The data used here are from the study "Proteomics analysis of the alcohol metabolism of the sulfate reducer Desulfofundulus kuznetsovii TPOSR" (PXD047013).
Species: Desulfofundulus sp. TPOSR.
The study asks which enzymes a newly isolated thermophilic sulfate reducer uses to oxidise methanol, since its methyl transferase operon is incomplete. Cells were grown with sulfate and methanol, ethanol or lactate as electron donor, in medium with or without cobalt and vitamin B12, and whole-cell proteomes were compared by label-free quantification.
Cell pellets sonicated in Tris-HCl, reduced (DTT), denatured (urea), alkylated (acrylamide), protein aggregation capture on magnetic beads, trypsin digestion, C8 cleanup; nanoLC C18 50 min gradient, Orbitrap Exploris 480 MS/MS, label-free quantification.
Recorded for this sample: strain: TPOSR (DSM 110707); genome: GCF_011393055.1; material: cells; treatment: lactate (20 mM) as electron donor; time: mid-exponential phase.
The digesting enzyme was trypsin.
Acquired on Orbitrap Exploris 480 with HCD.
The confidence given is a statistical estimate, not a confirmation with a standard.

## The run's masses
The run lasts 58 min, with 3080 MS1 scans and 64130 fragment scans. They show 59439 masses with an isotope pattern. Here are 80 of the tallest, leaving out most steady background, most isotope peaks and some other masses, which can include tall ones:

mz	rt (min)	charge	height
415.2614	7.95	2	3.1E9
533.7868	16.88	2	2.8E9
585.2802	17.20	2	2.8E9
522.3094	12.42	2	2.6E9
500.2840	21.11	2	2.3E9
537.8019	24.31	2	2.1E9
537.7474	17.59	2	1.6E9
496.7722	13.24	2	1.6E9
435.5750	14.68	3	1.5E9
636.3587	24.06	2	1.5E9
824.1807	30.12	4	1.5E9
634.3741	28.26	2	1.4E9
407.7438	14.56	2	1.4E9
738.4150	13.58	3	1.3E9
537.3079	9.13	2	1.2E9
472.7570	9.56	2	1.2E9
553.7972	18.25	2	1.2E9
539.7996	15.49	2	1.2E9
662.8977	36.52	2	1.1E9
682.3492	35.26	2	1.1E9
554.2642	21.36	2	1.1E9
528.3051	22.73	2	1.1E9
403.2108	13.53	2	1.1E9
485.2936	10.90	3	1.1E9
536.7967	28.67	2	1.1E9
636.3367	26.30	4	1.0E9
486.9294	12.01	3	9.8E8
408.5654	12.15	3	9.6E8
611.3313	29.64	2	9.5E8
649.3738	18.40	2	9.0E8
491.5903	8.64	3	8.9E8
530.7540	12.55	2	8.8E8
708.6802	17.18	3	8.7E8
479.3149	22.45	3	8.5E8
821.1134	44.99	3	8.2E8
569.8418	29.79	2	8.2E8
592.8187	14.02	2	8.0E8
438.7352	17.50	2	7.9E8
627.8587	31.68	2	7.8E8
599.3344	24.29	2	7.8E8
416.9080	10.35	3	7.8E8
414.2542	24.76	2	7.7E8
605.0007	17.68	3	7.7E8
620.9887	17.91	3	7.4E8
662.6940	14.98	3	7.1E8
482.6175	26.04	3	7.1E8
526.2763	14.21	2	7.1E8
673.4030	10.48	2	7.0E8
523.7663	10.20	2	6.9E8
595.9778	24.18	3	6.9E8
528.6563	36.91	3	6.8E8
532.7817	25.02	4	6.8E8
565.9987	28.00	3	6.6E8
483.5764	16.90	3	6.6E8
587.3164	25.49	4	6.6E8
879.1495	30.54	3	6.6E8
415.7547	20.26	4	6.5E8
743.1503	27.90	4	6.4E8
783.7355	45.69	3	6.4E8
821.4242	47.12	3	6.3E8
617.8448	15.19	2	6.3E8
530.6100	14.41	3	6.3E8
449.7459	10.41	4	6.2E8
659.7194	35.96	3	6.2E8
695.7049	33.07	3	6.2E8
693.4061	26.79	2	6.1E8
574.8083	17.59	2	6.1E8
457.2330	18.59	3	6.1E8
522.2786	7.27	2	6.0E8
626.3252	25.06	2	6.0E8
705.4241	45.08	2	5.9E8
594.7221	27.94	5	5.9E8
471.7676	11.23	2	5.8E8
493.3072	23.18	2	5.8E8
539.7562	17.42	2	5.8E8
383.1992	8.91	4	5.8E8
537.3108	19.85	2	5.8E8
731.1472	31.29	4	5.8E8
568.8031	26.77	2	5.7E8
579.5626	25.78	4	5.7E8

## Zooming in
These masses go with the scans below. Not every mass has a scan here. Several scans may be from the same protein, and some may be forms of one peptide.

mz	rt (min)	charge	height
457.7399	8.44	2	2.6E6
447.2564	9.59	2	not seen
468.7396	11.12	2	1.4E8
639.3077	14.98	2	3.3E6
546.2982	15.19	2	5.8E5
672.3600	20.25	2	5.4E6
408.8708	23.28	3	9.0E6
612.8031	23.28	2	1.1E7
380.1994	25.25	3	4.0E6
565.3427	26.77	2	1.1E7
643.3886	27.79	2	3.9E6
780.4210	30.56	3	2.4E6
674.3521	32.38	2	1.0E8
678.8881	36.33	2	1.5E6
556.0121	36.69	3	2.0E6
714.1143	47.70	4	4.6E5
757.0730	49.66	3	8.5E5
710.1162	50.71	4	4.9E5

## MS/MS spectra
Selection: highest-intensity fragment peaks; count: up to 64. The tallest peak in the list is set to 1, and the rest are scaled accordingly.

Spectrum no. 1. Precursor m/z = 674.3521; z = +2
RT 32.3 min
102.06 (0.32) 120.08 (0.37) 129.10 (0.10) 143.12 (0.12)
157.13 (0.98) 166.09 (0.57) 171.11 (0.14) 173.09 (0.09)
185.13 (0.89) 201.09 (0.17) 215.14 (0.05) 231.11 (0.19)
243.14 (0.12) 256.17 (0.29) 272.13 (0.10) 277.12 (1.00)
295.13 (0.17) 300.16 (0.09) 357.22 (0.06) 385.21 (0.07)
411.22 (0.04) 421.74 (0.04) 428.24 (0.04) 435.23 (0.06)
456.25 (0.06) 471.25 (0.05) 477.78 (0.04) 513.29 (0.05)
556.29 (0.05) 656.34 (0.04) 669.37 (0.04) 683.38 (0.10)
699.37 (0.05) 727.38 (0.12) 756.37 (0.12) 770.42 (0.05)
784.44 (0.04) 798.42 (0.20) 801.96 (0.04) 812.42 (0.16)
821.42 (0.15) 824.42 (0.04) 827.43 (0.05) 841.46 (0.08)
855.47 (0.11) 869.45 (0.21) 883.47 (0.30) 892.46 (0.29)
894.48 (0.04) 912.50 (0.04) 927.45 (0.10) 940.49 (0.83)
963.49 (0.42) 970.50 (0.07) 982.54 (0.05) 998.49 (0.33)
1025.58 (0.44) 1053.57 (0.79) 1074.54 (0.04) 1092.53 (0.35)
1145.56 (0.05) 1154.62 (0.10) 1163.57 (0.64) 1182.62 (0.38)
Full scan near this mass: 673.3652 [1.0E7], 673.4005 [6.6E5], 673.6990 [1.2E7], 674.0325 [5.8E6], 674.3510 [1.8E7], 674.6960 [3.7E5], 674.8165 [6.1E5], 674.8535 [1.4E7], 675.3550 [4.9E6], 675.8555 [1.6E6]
Assignment: ALAEAAREAGLEF
Reliability: very high, 99%
From: Large ribosomal subunit protein uL18 (rplR, A0A1M6G9C2, Desulfofundulus thermosubterraneus)
Ion assignments: {"102.06": "Imm-E", "120.08": "Imm-F", "143.12": "internal-GL-CO", "157.13": "a(2)", "166.09": "y(1)", "171.11": "internal-GL", "173.09": "internal-AE-CO", "185.13": "b(2)", "201.09": "internal-AE", "215.14": "internal-LE-CO", "243.14": "internal-LE", "256.17": "b(3)", "272.13": "internal-AEA", "277.12": "y(2)-H2O", "295.13": "y(2)", "300.16": "internal-GLE", "385.21": "b(4)", "456.25": "b(5)", "683.38": "b(7)", "812.42": "b(8)", "821.42": "y(7)", "855.47": "a(9)", "883.47": "b(9)", "892.46": "y(8)", "912.50": "a(10)", "940.49": "b(10)", "963.49": "y(9)", "1025.58": "a(11)", "1053.57": "b(11)", "1092.53": "y(10)", "1145.56": "y(11)-H2O", "1154.62": "a(12)", "1163.57": "y(11)", "1182.62": "b(12)"}

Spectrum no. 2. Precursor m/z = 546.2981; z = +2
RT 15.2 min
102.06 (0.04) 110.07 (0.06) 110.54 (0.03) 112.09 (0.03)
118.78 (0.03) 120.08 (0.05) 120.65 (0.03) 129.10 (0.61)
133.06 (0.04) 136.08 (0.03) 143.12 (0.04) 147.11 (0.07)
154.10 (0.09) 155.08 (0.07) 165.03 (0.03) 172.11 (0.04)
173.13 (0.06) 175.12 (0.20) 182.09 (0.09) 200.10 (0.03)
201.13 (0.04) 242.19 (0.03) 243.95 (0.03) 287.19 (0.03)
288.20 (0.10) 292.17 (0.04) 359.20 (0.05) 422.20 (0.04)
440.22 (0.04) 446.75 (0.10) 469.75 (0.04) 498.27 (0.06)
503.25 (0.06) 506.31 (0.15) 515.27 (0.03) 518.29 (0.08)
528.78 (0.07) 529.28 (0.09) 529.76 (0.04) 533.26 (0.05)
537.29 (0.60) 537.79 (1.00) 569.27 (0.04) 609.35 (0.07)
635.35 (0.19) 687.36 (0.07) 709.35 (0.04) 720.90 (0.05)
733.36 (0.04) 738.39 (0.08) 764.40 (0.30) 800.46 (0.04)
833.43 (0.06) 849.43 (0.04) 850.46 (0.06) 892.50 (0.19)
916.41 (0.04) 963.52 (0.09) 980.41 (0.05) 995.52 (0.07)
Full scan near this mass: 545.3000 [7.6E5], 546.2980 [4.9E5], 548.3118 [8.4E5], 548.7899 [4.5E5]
Assignment: QAKEEFALR
Reliability: very high, 99%
From: DUF3786 domain-containing protein (SAMN02745219_03175, A0A1M6LKP3, Desulfofundulus thermosubterraneus)
Ion assignments: {"102.06": "Imm-E", "112.09": "Imm-R-NH3", "120.08": "Imm-F", "172.11": "a(2)", "175.12": "y(1)", "182.09": "b(2)-H2O", "200.10": "b(2)", "288.20": "y(2)", "440.22": "b(4)-NH3", "446.75": "y(7)++", "506.31": "y(4)", "537.29": "precursor-H2O++", "537.79": "precursor-NH3++", "569.27": "b(5)-NH3", "635.35": "y(5)", "733.36": "b(6)", "764.40": "y(6)", "892.50": "y(7)", "963.52": "y(8)"}

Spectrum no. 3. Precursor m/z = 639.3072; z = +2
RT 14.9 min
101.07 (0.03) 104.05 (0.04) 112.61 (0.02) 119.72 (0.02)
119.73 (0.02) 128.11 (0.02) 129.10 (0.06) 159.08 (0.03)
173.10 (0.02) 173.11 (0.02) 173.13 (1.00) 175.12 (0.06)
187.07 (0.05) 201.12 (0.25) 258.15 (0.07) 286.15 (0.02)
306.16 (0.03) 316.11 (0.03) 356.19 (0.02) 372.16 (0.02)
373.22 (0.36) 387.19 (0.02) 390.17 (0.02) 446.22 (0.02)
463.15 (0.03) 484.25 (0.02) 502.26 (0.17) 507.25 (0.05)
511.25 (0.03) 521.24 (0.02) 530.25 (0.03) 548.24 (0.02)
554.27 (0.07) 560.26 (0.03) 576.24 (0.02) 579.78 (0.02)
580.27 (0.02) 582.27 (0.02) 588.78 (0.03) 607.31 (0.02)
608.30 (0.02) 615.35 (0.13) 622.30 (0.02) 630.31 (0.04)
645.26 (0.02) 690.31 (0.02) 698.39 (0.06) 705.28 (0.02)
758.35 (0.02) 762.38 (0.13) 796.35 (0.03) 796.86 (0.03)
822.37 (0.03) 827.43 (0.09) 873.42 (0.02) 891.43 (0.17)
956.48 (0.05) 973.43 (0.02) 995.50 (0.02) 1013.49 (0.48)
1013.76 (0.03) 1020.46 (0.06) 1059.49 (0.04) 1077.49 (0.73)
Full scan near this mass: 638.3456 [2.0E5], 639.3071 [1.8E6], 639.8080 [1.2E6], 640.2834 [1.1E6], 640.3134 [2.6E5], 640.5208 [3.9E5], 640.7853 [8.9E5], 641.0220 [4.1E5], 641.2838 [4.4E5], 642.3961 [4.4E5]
Assignment: TVGEEM[+15.9949]LEPTR
Reliability: very high, 99%
From: Phosphoribosylformylglycinamidine cyclo-ligase (purM, A0A1M6IVA6, Desulfofundulus thermosubterraneus)
Ion assignments: {"104.05": "Imm-M", "159.08": "internal-GE-CO", "173.13": "a(2)", "175.12": "y(1)", "187.07": "internal-GE", "201.12": "b(2)", "258.15": "b(3)", "316.11": "internal-GEE", "356.19": "y(3)-NH3", "372.16": "internal-EM[+15.9949]L-H2O", "373.22": "y(3)", "387.19": "b(4)", "390.17": "internal-EM[+15.9949]L", "446.22": "y(7)++", "463.15": "internal-GEEM[+15.9949]", "484.25": "y(4)-H2O", "502.26": "y(4)", "530.25": "y(9)-H2O++", "579.78": "y(10)-H2O++", "580.27": "y(10)-NH3++", "588.78": "y(10)++", "607.31": "precursor-CH4SO++", "615.35": "y(5)", "645.26": "b(6)-H2O", "698.39": "y(6)-CH4SO", "762.38": "y(6)", "827.43": "y(7)-CH4SO", "873.42": "y(7)-H2O", "891.43": "y(7)", "956.48": "y(8)-CH4SO", "1013.49": "y(9)-CH4SO", "1020.46": "y(8)", "1059.49": "y(9)-H2O", "1077.49": "y(9)"}

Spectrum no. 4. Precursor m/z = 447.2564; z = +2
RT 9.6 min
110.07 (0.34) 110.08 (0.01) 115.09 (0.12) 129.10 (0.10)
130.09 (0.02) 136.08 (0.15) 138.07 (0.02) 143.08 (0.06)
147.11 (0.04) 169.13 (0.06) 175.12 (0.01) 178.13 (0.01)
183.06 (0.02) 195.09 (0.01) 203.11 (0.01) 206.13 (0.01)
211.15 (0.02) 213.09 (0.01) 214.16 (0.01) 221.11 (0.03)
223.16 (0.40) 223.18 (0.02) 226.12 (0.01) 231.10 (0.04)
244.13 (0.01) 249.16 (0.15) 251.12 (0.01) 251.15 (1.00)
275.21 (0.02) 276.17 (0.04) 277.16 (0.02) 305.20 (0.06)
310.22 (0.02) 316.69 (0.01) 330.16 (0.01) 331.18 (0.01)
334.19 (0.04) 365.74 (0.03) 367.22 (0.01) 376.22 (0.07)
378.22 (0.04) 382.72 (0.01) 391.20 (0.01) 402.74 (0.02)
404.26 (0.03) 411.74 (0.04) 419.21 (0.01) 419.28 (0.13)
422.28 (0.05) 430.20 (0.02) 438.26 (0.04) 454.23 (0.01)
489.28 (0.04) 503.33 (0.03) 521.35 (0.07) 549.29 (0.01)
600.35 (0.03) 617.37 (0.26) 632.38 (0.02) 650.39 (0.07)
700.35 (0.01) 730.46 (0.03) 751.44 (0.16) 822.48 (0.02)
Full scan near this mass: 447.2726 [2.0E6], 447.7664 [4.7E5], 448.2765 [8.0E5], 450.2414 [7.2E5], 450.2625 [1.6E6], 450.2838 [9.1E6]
Assignment: AATEVFKK
Reliability: high, 90%
From: Metallo-beta-lactamase family protein (SAMN02745219_00658, A0A1M6CFG6, Desulfofundulus thermosubterraneus)
Ion assignments: {"115.09": "a(2)", "129.10": "y(1)-H2O", "130.09": "y(1)-NH3", "143.08": "b(2)", "147.11": "y(1)", "226.12": "b(3)-H2O", "244.13": "b(3)", "275.21": "y(2)", "316.69": "y(5)-H2O++", "330.16": "internal-TEV", "367.22": "y(6)-H2O++", "376.22": "y(6)++", "402.74": "y(7)-H2O++", "404.26": "y(3)-H2O", "411.74": "y(7)++", "422.28": "y(3)", "438.26": "precursor-H2O++", "454.23": "b(5)-H2O", "503.33": "y(4)-H2O", "521.35": "y(4)", "632.38": "y(5)-H2O", "650.39": "y(5)", "751.44": "y(6)", "822.48": "y(7)"}

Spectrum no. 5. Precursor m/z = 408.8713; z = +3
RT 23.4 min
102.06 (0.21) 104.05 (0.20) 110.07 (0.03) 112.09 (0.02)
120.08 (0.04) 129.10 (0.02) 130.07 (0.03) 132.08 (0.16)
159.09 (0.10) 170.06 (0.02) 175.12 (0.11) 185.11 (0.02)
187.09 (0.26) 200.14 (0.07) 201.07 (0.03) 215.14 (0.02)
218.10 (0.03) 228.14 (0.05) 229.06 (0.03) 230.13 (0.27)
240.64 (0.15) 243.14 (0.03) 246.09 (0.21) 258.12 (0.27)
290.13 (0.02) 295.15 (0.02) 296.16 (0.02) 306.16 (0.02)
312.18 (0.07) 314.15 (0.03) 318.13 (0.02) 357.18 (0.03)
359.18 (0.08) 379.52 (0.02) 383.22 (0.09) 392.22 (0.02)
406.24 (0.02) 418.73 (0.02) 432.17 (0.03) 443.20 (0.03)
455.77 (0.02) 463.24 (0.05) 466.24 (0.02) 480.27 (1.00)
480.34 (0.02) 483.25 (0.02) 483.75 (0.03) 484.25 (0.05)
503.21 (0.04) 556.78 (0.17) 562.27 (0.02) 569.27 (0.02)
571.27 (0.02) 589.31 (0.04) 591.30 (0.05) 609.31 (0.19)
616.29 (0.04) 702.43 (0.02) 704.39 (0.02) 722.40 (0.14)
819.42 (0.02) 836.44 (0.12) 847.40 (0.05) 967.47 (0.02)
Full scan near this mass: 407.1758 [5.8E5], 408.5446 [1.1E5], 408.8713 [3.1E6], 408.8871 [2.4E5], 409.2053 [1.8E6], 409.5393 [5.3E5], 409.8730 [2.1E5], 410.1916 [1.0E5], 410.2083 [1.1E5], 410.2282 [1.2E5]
Assignment: AWMNLEPAHR
Reliability: very high, 99%
From: DUF3786 domain-containing protein (SAMN02745219_03175, A0A1M6LKP3, Desulfofundulus thermosubterraneus)
Ion assignments: {"102.06": "Imm-E", "104.05": "Imm-M", "110.07": "Imm-H", "112.09": "Imm-R-NH3", "159.09": "Imm-W", "175.12": "y(1)", "200.14": "internal-NL-CO", "215.14": "internal-LE-CO", "218.10": "internal-MN-CO", "228.14": "internal-NL", "230.13": "a(2)", "240.64": "y(4)++", "243.14": "internal-LE", "246.09": "internal-MN", "258.12": "b(2)", "290.13": "internal-WM-CO", "295.15": "y(2)-NH3", "296.16": "y(5)-H2O++", "306.16": "internal-PAH", "312.18": "y(2)", "318.13": "internal-WM", "357.18": "internal-NLE", "359.18": "internal-MNL", "383.22": "y(3)", "418.73": "y(7)++", "432.17": "internal-WMN", "463.24": "y(4)-NH3", "480.27": "y(4)", "484.25": "y(8)++", "503.21": "b(4)", "591.30": "y(5)-H2O", "609.31": "y(5)", "616.29": "b(5)", "704.39": "y(6)-H2O", "722.40": "y(6)", "819.42": "y(7)-NH3", "836.44": "y(7)", "967.47": "y(8)"}

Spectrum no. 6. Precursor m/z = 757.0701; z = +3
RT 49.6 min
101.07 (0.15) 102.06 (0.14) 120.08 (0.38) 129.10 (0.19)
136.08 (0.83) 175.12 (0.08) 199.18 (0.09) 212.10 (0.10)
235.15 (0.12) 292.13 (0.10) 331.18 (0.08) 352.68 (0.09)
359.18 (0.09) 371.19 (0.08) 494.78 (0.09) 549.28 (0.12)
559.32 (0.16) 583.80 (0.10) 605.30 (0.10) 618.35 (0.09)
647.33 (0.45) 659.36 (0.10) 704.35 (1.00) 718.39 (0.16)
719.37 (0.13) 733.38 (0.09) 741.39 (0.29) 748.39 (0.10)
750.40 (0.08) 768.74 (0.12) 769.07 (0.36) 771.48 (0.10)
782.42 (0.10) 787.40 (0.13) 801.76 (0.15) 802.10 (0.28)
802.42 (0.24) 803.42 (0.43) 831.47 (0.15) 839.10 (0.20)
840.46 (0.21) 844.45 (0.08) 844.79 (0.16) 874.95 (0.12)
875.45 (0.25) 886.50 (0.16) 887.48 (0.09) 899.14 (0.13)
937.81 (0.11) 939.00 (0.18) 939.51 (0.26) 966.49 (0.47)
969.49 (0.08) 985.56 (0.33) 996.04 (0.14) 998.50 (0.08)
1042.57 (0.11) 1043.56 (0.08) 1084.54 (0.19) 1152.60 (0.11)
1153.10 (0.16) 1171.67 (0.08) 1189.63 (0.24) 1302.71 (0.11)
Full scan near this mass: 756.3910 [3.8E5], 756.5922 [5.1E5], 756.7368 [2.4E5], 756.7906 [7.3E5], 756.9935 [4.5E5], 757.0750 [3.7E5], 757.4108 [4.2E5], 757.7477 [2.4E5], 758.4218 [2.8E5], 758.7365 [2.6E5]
Assignment: LISFQELPGGFIYVGPFNNR picked at isotope +1
Reliability: high, 90%
From: DUF3786 domain-containing protein (SAMN02745219_03175, A0A1M6LKP3, Desulfofundulus thermosubterraneus)
Ion assignments: {"101.07": "Imm-Q", "102.06": "Imm-E", "120.08": "Imm-F", "136.08": "Imm-Y", "175.12": "y(1)", "199.18": "a(2)", "212.10": "internal-PGG", "352.68": "y(6)++", "359.18": "internal-PFN", "371.19": "internal-QEL", "605.30": "y(10)-NH3++", "647.33": "y(5)", "704.35": "y(6)", "718.39": "b(6)", "719.37": "y(13)++", "803.42": "y(7)", "831.47": "b(7)", "966.49": "y(8)", "969.49": "y(17)-NH3++", "1042.57": "b(10)", "1189.63": "b(11)", "1302.71": "b(12)"}

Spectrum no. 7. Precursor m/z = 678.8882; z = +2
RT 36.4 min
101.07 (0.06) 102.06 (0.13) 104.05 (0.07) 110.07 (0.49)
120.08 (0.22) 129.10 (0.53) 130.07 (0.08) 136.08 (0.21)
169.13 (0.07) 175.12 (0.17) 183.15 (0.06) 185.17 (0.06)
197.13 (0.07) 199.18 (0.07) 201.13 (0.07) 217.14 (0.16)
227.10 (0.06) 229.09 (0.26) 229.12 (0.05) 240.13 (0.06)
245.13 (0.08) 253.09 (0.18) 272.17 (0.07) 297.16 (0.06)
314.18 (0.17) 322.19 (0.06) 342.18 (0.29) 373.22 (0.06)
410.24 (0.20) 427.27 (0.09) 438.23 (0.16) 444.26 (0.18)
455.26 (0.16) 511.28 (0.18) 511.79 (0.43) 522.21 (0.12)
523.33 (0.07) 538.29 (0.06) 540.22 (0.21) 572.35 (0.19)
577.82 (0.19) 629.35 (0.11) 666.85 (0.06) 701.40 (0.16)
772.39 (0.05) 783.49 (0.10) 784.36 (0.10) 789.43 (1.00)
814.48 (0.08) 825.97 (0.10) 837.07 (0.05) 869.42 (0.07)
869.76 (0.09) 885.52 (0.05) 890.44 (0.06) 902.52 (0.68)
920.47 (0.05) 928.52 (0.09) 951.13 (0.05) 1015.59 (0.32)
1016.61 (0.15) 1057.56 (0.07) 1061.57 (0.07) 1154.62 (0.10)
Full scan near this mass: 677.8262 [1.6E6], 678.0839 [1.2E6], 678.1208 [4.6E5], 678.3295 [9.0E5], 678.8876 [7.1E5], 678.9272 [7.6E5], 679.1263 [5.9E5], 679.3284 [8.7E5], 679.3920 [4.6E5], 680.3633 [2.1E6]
Assignment: GGNLIIPAFAVER
Reliability: high, 90%
From: Metallo-beta-lactamase family protein (SAMN02745219_00658, A0A1M6CFG6, Desulfofundulus thermosubterraneus)
Ion assignments: {"102.06": "Imm-E", "120.08": "Imm-F", "175.12": "y(1)", "229.09": "b(3)", "314.18": "a(4)", "342.18": "b(4)", "427.27": "a(5)", "438.23": "b(5)-NH3", "455.26": "b(5)", "789.43": "y(7)", "902.52": "y(8)", "1015.59": "y(9)"}

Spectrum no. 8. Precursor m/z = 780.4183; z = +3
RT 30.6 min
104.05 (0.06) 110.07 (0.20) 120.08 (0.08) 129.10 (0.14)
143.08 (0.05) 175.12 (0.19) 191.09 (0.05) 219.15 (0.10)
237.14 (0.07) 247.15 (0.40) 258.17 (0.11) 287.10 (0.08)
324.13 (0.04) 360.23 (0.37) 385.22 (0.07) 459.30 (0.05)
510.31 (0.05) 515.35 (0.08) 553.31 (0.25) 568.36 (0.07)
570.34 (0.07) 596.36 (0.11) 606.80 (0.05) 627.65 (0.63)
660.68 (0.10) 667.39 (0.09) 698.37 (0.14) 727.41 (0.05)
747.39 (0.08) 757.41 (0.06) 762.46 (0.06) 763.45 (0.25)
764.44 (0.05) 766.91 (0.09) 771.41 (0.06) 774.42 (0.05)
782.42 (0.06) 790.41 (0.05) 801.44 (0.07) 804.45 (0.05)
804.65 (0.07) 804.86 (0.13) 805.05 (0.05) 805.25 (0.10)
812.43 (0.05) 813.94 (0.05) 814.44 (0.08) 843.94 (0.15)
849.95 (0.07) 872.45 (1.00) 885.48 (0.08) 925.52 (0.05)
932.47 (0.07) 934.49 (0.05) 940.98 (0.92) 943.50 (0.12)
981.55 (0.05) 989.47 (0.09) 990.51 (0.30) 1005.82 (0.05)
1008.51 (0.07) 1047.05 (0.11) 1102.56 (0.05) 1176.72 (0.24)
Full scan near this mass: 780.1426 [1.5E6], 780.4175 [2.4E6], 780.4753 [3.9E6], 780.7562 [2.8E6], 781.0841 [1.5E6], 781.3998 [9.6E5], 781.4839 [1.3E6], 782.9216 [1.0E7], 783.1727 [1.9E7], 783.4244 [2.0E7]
Assignment: VFLVHGEPSSMNVLAQDIARR
Reliability: high, 90%
From: Metallo-beta-lactamase family protein (SAMN02745219_00658, A0A1M6CFG6, Desulfofundulus thermosubterraneus)
Ion assignments: {"104.05": "Imm-M", "110.07": "Imm-H", "120.08": "Imm-F", "175.12": "y(1)", "219.15": "a(2)", "237.14": "internal-VH", "247.15": "b(2)", "258.17": "y(4)++", "324.13": "internal-HGE", "360.23": "b(3)", "459.30": "b(4)", "515.35": "y(4)", "568.36": "a(5)", "596.36": "b(5)", "660.68": "y(18)+++", "698.37": "y(19)+++", "747.39": "y(20)+++", "774.42": "precursor-H2O+++", "782.42": "b(7)", "812.43": "y(7)-NH3", "843.94": "y(15)++", "872.45": "y(16)++", "925.52": "y(8)-NH3", "932.47": "y(17)-NH3++", "940.98": "y(17)++", "990.51": "y(18)++", "1047.05": "y(19)++"}

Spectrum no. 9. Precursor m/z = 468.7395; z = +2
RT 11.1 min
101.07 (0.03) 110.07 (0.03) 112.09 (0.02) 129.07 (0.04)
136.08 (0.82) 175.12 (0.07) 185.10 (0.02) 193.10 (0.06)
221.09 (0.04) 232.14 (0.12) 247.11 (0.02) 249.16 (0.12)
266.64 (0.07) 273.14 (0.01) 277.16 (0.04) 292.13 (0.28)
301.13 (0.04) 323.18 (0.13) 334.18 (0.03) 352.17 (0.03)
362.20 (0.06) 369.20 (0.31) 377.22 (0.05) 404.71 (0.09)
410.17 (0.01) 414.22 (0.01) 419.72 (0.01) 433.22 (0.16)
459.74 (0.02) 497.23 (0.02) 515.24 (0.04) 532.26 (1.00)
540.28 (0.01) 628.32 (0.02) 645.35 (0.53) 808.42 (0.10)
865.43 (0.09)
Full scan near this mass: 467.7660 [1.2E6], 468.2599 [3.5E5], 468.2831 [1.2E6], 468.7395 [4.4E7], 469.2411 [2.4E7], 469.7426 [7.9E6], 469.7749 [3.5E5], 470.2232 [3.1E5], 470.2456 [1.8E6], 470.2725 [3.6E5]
Assignment: AGYIYHGR
Reliability: moderate, 80%
Also possible: AGYLYHGR, very low, 15%
From: Large ribosomal subunit protein uL18 (rplR, A0A1M6G9C2, Desulfofundulus thermosubterraneus)
Ion assignments (first sequence): {"101.07": "a(2)", "110.07": "Imm-H", "112.09": "Imm-R-NH3", "129.07": "b(2)", "136.08": "Imm-Y", "175.12": "y(1)", "193.10": "internal-GY-CO", "221.09": "internal-GY", "232.14": "y(2)", "249.16": "internal-YI-CO", "266.64": "y(4)++", "273.14": "internal-YH-CO", "277.16": "internal-YI", "292.13": "b(3)", "301.13": "internal-YH", "323.18": "y(5)++", "334.18": "internal-GYI", "352.17": "y(3)-NH3", "369.20": "y(3)", "404.71": "y(6)++", "414.22": "internal-IYH", "433.22": "y(7)++", "459.74": "precursor-H2O++", "515.24": "y(4)-NH3", "532.26": "y(4)", "628.32": "y(5)-NH3", "645.35": "y(5)", "808.42": "y(6)", "865.43": "y(7)"}

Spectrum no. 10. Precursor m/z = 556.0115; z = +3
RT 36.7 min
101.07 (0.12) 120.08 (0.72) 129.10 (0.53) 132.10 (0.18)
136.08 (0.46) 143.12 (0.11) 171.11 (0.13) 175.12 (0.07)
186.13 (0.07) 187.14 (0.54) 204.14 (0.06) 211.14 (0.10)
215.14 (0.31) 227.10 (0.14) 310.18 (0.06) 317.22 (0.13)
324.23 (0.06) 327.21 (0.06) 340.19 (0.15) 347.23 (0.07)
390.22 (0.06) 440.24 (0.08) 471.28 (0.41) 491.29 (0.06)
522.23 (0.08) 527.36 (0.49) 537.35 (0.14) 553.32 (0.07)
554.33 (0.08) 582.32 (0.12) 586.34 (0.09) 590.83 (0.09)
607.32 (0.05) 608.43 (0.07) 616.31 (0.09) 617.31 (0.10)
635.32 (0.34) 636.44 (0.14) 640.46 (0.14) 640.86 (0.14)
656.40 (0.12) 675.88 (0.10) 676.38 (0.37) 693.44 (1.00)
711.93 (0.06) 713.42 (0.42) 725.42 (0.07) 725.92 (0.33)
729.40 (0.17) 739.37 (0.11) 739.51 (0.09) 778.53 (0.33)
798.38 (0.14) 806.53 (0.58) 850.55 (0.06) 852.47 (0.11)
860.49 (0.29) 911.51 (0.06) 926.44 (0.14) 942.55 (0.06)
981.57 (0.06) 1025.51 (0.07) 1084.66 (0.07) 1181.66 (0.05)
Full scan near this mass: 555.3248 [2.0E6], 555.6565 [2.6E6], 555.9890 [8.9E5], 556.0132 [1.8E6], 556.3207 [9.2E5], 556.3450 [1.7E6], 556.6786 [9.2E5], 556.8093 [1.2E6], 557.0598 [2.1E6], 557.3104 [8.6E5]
Assignment: AVRPLVGIFGGKPELL
Reliability: very high, 99%
From: DUF3786 domain-containing protein (SAMN02745219_03175, A0A1M6LKP3, Desulfofundulus thermosubterraneus)
Ion assignments: {"120.08": "Imm-F", "132.10": "y(1)", "143.12": "a(2)", "171.11": "b(2)", "327.21": "b(3)", "340.19": "internal-PEL", "347.23": "b(7)++", "390.22": "internal-FGGK", "471.28": "y(4)", "537.35": "b(5)", "656.40": "y(6)", "693.44": "b(7)", "713.42": "y(7)", "778.53": "a(8)", "806.53": "b(8)", "860.49": "y(8)"}

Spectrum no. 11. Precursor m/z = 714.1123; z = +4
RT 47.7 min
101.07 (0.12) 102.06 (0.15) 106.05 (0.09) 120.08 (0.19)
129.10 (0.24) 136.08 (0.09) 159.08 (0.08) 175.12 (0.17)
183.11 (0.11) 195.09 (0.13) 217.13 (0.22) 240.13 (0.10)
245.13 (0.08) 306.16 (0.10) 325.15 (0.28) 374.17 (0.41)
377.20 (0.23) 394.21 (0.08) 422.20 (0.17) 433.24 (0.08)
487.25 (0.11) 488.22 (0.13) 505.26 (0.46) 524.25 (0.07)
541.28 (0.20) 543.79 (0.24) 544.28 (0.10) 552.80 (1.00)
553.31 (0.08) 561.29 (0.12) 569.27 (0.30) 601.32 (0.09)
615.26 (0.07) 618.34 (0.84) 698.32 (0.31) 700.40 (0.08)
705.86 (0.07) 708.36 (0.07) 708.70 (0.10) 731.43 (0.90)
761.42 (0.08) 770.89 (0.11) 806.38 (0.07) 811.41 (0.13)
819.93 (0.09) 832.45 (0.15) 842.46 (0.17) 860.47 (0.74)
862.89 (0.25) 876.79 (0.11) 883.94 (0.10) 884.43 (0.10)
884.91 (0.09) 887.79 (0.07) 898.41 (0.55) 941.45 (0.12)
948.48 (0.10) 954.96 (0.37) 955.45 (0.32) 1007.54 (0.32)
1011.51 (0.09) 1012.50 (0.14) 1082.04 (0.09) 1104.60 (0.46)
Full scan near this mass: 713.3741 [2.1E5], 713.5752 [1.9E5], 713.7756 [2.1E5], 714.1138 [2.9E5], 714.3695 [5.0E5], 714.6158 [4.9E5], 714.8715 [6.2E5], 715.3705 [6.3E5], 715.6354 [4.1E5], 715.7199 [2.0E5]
Assignment: GHYQEIM[+15.9949]EQLDHLNALLASIQKQAS
Reliability: high, 90%
From: Metallo-beta-lactamase family protein (SAMN02745219_00658, A0A1M6CFG6, Desulfofundulus thermosubterraneus)
Ion assignments: {"101.07": "Imm-Q", "102.06": "Imm-E", "106.05": "y(1)", "136.08": "Imm-Y", "159.08": "y(2)-H2O", "195.09": "b(2)", "433.24": "y(4)", "561.29": "y(5)", "615.26": "b(5)", "761.42": "y(7)", "832.45": "y(8)", "862.89": "b(14)++", "898.41": "b(15)++", "954.96": "b(16)++"}

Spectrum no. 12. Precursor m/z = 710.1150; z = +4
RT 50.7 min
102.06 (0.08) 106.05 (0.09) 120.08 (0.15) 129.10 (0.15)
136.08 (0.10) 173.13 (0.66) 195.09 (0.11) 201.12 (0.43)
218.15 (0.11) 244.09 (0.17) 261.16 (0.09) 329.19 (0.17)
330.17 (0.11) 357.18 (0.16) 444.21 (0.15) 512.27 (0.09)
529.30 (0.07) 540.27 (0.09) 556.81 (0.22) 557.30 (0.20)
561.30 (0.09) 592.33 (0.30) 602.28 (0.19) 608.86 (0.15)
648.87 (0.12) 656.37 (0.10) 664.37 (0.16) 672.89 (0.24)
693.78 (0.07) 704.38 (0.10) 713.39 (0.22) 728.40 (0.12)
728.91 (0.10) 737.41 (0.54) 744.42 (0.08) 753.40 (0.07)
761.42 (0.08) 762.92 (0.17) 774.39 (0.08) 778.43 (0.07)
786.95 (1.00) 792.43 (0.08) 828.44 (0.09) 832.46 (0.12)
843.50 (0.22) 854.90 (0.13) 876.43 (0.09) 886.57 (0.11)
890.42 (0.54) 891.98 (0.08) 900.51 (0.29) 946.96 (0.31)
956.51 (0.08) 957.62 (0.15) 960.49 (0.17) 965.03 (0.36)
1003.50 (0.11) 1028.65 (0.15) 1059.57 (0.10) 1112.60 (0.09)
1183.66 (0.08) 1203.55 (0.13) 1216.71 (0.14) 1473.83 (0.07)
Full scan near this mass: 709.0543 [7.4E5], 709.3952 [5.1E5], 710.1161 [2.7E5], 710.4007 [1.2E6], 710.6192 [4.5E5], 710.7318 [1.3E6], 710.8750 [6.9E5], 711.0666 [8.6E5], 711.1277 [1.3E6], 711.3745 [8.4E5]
Compared with scan 11, this peptide measures about 15.99 Da lighter. The peaks in common include scan 11's b(2), y(1), y(5), y(7) and y(8). Shifted by that mass, divided by the ion's charge: that scan's b(14)++ to 854.90, b(15)++ to 890.42, b(16)++ to 946.96.
Assignment: GHYQEIMEQLDHLNALLASIQKQAS
Reliability: high, 90%
From: Metallo-beta-lactamase family protein (SAMN02745219_00658, A0A1M6CFG6, Desulfofundulus thermosubterraneus)
Ion assignments: {"102.06": "Imm-E", "106.05": "y(1)", "136.08": "Imm-Y", "195.09": "b(2)", "561.30": "y(5)", "656.37": "y(6)-H2O", "761.42": "y(7)", "832.46": "y(8)", "854.90": "b(14)++", "890.42": "b(15)++", "946.96": "b(16)++", "1003.50": "b(17)++"}

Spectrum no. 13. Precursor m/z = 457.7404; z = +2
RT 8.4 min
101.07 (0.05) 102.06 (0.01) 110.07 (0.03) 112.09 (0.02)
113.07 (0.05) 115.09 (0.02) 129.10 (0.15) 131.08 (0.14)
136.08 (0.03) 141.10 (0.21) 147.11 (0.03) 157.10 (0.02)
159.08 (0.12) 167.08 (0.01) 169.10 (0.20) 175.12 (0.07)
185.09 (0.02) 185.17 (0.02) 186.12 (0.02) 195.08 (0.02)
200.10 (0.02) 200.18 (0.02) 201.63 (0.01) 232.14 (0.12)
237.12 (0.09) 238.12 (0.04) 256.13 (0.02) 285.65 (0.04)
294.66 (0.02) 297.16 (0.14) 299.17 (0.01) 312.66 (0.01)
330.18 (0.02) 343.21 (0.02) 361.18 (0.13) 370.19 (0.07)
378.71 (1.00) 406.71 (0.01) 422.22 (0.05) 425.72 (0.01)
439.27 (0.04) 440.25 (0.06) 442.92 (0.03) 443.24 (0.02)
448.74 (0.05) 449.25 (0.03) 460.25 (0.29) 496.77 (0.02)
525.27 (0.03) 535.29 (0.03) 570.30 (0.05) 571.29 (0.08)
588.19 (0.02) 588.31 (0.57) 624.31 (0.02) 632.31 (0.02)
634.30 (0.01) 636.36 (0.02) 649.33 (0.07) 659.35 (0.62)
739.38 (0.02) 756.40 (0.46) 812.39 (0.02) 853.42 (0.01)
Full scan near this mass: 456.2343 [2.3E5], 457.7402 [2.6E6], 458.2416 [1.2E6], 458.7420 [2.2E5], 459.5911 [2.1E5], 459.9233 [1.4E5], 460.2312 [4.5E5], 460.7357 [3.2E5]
Assignment: ASPAQVEGR
Reliability: very high, 99%
From: DUF3786 domain-containing protein (SAMN02745219_03175, A0A1M6LKP3, Desulfofundulus thermosubterraneus)
Ion assignments: {"101.07": "Imm-Q", "102.06": "Imm-E", "112.09": "Imm-R-NH3", "131.08": "a(2)", "141.10": "internal-PA-CO", "157.10": "internal-SP-CO", "159.08": "b(2)", "167.08": "internal-SP-H2O", "169.10": "internal-PA", "175.12": "y(1)", "185.09": "internal-SP", "200.10": "internal-AQ", "232.14": "y(2)", "238.12": "b(3)-H2O", "256.13": "b(3)", "285.65": "y(5)-H2O++", "294.66": "y(5)++", "297.16": "internal-PAQ", "299.17": "internal-AQV", "330.18": "y(6)++", "361.18": "y(3)", "370.19": "y(7)-NH3++", "378.71": "y(7)++", "422.22": "y(8)++", "448.74": "precursor-H2O++", "460.25": "y(4)", "525.27": "internal-PAQVE", "570.30": "y(5)-H2O", "571.29": "y(5)-NH3", "588.31": "y(5)", "659.35": "y(6)", "739.38": "y(7)-NH3", "756.40": "y(7)"}

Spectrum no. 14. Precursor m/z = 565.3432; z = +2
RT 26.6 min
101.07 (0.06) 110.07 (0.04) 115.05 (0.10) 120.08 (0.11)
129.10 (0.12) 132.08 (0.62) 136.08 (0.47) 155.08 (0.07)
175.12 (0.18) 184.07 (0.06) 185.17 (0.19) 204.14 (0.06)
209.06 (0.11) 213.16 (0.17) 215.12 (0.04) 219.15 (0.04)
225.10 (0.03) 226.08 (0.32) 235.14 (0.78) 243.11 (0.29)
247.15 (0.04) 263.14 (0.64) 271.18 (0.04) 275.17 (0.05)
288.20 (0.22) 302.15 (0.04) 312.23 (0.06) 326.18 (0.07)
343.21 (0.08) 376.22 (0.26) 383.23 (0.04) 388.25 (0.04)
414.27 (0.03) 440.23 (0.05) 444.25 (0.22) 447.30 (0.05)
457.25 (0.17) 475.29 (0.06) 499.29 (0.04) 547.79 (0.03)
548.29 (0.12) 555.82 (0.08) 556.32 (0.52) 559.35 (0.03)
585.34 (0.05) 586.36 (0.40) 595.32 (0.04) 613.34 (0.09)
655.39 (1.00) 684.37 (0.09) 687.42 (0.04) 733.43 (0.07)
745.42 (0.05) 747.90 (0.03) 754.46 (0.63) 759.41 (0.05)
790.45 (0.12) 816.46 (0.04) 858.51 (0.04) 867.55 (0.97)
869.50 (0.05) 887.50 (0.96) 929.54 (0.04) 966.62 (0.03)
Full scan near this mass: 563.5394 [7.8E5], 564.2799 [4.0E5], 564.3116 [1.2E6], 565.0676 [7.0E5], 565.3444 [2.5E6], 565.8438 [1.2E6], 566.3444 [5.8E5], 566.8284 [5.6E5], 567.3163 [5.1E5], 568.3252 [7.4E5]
Assignment: none found

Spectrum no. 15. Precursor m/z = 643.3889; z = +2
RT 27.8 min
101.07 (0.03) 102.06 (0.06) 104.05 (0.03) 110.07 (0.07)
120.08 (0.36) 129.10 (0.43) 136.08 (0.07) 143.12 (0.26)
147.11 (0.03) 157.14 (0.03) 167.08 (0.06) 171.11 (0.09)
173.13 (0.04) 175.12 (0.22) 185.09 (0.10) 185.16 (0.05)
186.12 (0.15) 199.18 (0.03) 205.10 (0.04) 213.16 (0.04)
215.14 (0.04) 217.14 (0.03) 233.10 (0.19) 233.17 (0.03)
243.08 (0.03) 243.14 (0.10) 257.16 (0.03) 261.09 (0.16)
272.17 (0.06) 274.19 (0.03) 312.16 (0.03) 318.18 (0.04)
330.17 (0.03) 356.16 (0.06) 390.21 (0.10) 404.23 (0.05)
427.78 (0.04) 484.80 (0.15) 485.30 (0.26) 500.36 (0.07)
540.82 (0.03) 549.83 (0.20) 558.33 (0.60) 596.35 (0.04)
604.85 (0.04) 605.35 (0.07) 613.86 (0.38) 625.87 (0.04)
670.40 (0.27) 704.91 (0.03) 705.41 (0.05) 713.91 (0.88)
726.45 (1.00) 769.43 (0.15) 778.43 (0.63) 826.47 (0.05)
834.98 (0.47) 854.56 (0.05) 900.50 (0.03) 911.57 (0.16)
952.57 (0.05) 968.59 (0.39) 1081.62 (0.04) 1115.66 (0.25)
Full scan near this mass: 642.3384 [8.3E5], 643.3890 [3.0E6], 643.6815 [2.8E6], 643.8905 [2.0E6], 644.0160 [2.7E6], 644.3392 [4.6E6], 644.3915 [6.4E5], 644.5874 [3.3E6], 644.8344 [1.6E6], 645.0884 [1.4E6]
Assignment: GIFGGKPELLVR
Reliability: very high, 99%
From: DUF3786 domain-containing protein (SAMN02745219_03175, A0A1M6LKP3, Desulfofundulus thermosubterraneus)
Ion assignments: {"102.06": "Imm-E", "120.08": "Imm-F", "143.12": "a(2)", "171.11": "b(2)", "175.12": "y(1)", "185.16": "internal-LV-CO", "186.12": "internal-GK", "205.10": "internal-FG", "213.16": "internal-LV", "257.16": "y(2)-NH3", "274.19": "y(2)", "318.18": "b(3)", "390.21": "internal-FGGK", "427.78": "y(7)++", "484.80": "y(9)++", "500.36": "y(4)", "549.83": "y(10)-NH3++", "558.33": "y(10)++", "726.45": "y(6)", "911.57": "y(8)", "968.59": "y(9)", "1115.66": "y(10)"}

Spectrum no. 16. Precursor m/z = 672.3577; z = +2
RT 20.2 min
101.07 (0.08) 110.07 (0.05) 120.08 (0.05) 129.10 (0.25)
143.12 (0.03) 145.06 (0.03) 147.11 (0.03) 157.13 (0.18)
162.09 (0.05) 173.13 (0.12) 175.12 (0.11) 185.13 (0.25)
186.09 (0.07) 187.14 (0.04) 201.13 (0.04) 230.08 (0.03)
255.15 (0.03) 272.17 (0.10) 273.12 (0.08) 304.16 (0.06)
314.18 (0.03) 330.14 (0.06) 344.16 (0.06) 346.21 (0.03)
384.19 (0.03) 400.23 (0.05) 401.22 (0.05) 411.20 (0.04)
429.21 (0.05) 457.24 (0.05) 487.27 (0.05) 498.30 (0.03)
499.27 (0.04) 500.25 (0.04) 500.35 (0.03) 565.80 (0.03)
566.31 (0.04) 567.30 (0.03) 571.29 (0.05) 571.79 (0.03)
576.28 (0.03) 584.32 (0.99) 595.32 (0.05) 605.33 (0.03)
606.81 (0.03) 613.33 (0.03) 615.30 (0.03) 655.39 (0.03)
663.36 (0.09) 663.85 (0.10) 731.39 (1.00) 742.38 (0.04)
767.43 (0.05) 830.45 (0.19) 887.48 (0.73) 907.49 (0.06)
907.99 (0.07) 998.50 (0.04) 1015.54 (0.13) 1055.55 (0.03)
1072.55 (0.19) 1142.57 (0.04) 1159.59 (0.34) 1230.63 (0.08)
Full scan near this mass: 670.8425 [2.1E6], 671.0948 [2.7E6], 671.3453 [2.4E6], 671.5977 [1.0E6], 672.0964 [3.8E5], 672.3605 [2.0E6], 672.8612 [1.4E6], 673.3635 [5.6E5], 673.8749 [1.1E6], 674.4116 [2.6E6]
Assignment: IASGQGVFPSGAPR
Reliability: very high, 99%
From: Benzoyl-CoA reductase/2-hydroxyglutaryl-CoA dehydratase subunit, BcrC/BadD/HgdB (SAMN02745219_03262, A0A1M6LX31, Desulfofundulus thermosubterraneus)
Ion assignments: {"101.07": "Imm-Q", "120.08": "Imm-F", "145.06": "internal-SG", "157.13": "a(2)", "175.12": "y(1)", "185.13": "b(2)", "186.09": "internal-GQ", "255.15": "y(2)-NH3", "273.12": "internal-SGQ", "330.14": "internal-SGQG", "344.16": "internal-ASGQ", "400.23": "y(4)", "401.22": "internal-GVFP", "457.24": "b(5)", "487.27": "y(5)", "499.27": "y(10)-H2O++", "566.31": "y(6)-H2O", "571.29": "y(12)-H2O++", "571.79": "y(12)-NH3++", "584.32": "y(6)", "595.32": "b(7)-H2O", "606.81": "y(13)-H2O++", "613.33": "b(7)", "663.36": "precursor-H2O++", "663.85": "precursor-NH3++", "731.39": "y(7)", "830.45": "y(8)", "887.48": "y(9)", "998.50": "y(10)-NH3", "1015.54": "y(10)", "1072.55": "b(12)", "1142.57": "y(12)-NH3", "1159.59": "y(12)", "1230.63": "y(13)"}

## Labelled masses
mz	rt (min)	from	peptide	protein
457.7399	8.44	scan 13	ASPAQVEGR	DUF3786 domain-containing protein (A0A1M6LKP3)
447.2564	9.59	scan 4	AATEVFKK	Metallo-beta-lactamase family protein (A0A1M6CFG6)
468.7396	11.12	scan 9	AGYIYHGR (I or L uncertain)	rplR
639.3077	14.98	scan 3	TVGEEM[+15.9949]LEPTR	purM
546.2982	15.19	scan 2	QAKEEFALR	DUF3786 domain-containing protein (A0A1M6LKP3)
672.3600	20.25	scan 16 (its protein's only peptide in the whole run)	IASGQGVFPSGAPR	Benzoyl-CoA reductase/2-hydroxyglutaryl-CoA dehydratase subunit, BcrC/BadD/HgdB (A0A1M6LX31) (rests on one peptide)
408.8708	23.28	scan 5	AWMNLEPAHR	DUF3786 domain-containing protein (A0A1M6LKP3)
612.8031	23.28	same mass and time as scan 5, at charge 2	AWMNLEPAHR	DUF3786 domain-containing protein (A0A1M6LKP3)
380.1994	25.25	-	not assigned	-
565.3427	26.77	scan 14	not assigned	-
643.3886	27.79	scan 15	GIFGGKPELLVR	DUF3786 domain-containing protein (A0A1M6LKP3)
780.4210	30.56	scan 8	VFLVHGEPSSMNVLAQDIARR	Metallo-beta-lactamase family protein (A0A1M6CFG6)
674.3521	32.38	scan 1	ALAEAAREAGLEF	rplR
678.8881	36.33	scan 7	GGNLIIPAFAVER	Metallo-beta-lactamase family protein (A0A1M6CFG6)
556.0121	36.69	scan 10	AVRPLVGIFGGKPELL	DUF3786 domain-containing protein (A0A1M6LKP3)
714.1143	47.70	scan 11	GHYQEIM[+15.9949]EQLDHLNALLASIQKQAS	Metallo-beta-lactamase family protein (A0A1M6CFG6)
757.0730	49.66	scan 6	LISFQELPGGFIYVGPFNNR picked at isotope +1	DUF3786 domain-containing protein (A0A1M6LKP3)
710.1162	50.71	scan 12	GHYQEIMEQLDHLNALLASIQKQAS	Metallo-beta-lactamase family protein (A0A1M6CFG6)

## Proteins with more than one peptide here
- Scans 1 and 9: 2 peptides of Large ribosomal subunit protein uL18 (rplR, A0A1M6G9C2, Desulfofundulus thermosubterraneus). These scans cover residues 100-107 and 110-122 of its 122 residues.
- Scans 2, 5, 6, 10, 13 and 15: 6 peptides of DUF3786 domain-containing protein (SAMN02745219_03175, A0A1M6LKP3, Desulfofundulus thermosubterraneus). These scans cover residues 2-20 and 82-128 of its 204 residues.
- Scans 4, 7, 8, 11 and 12: 4 peptides of Metallo-beta-lactamase family protein (SAMN02745219_00658, A0A1M6CFG6, Desulfofundulus thermosubterraneus). These scans cover residues 240-252, 283-290, 427-447 and 496-520 of its 520 residues.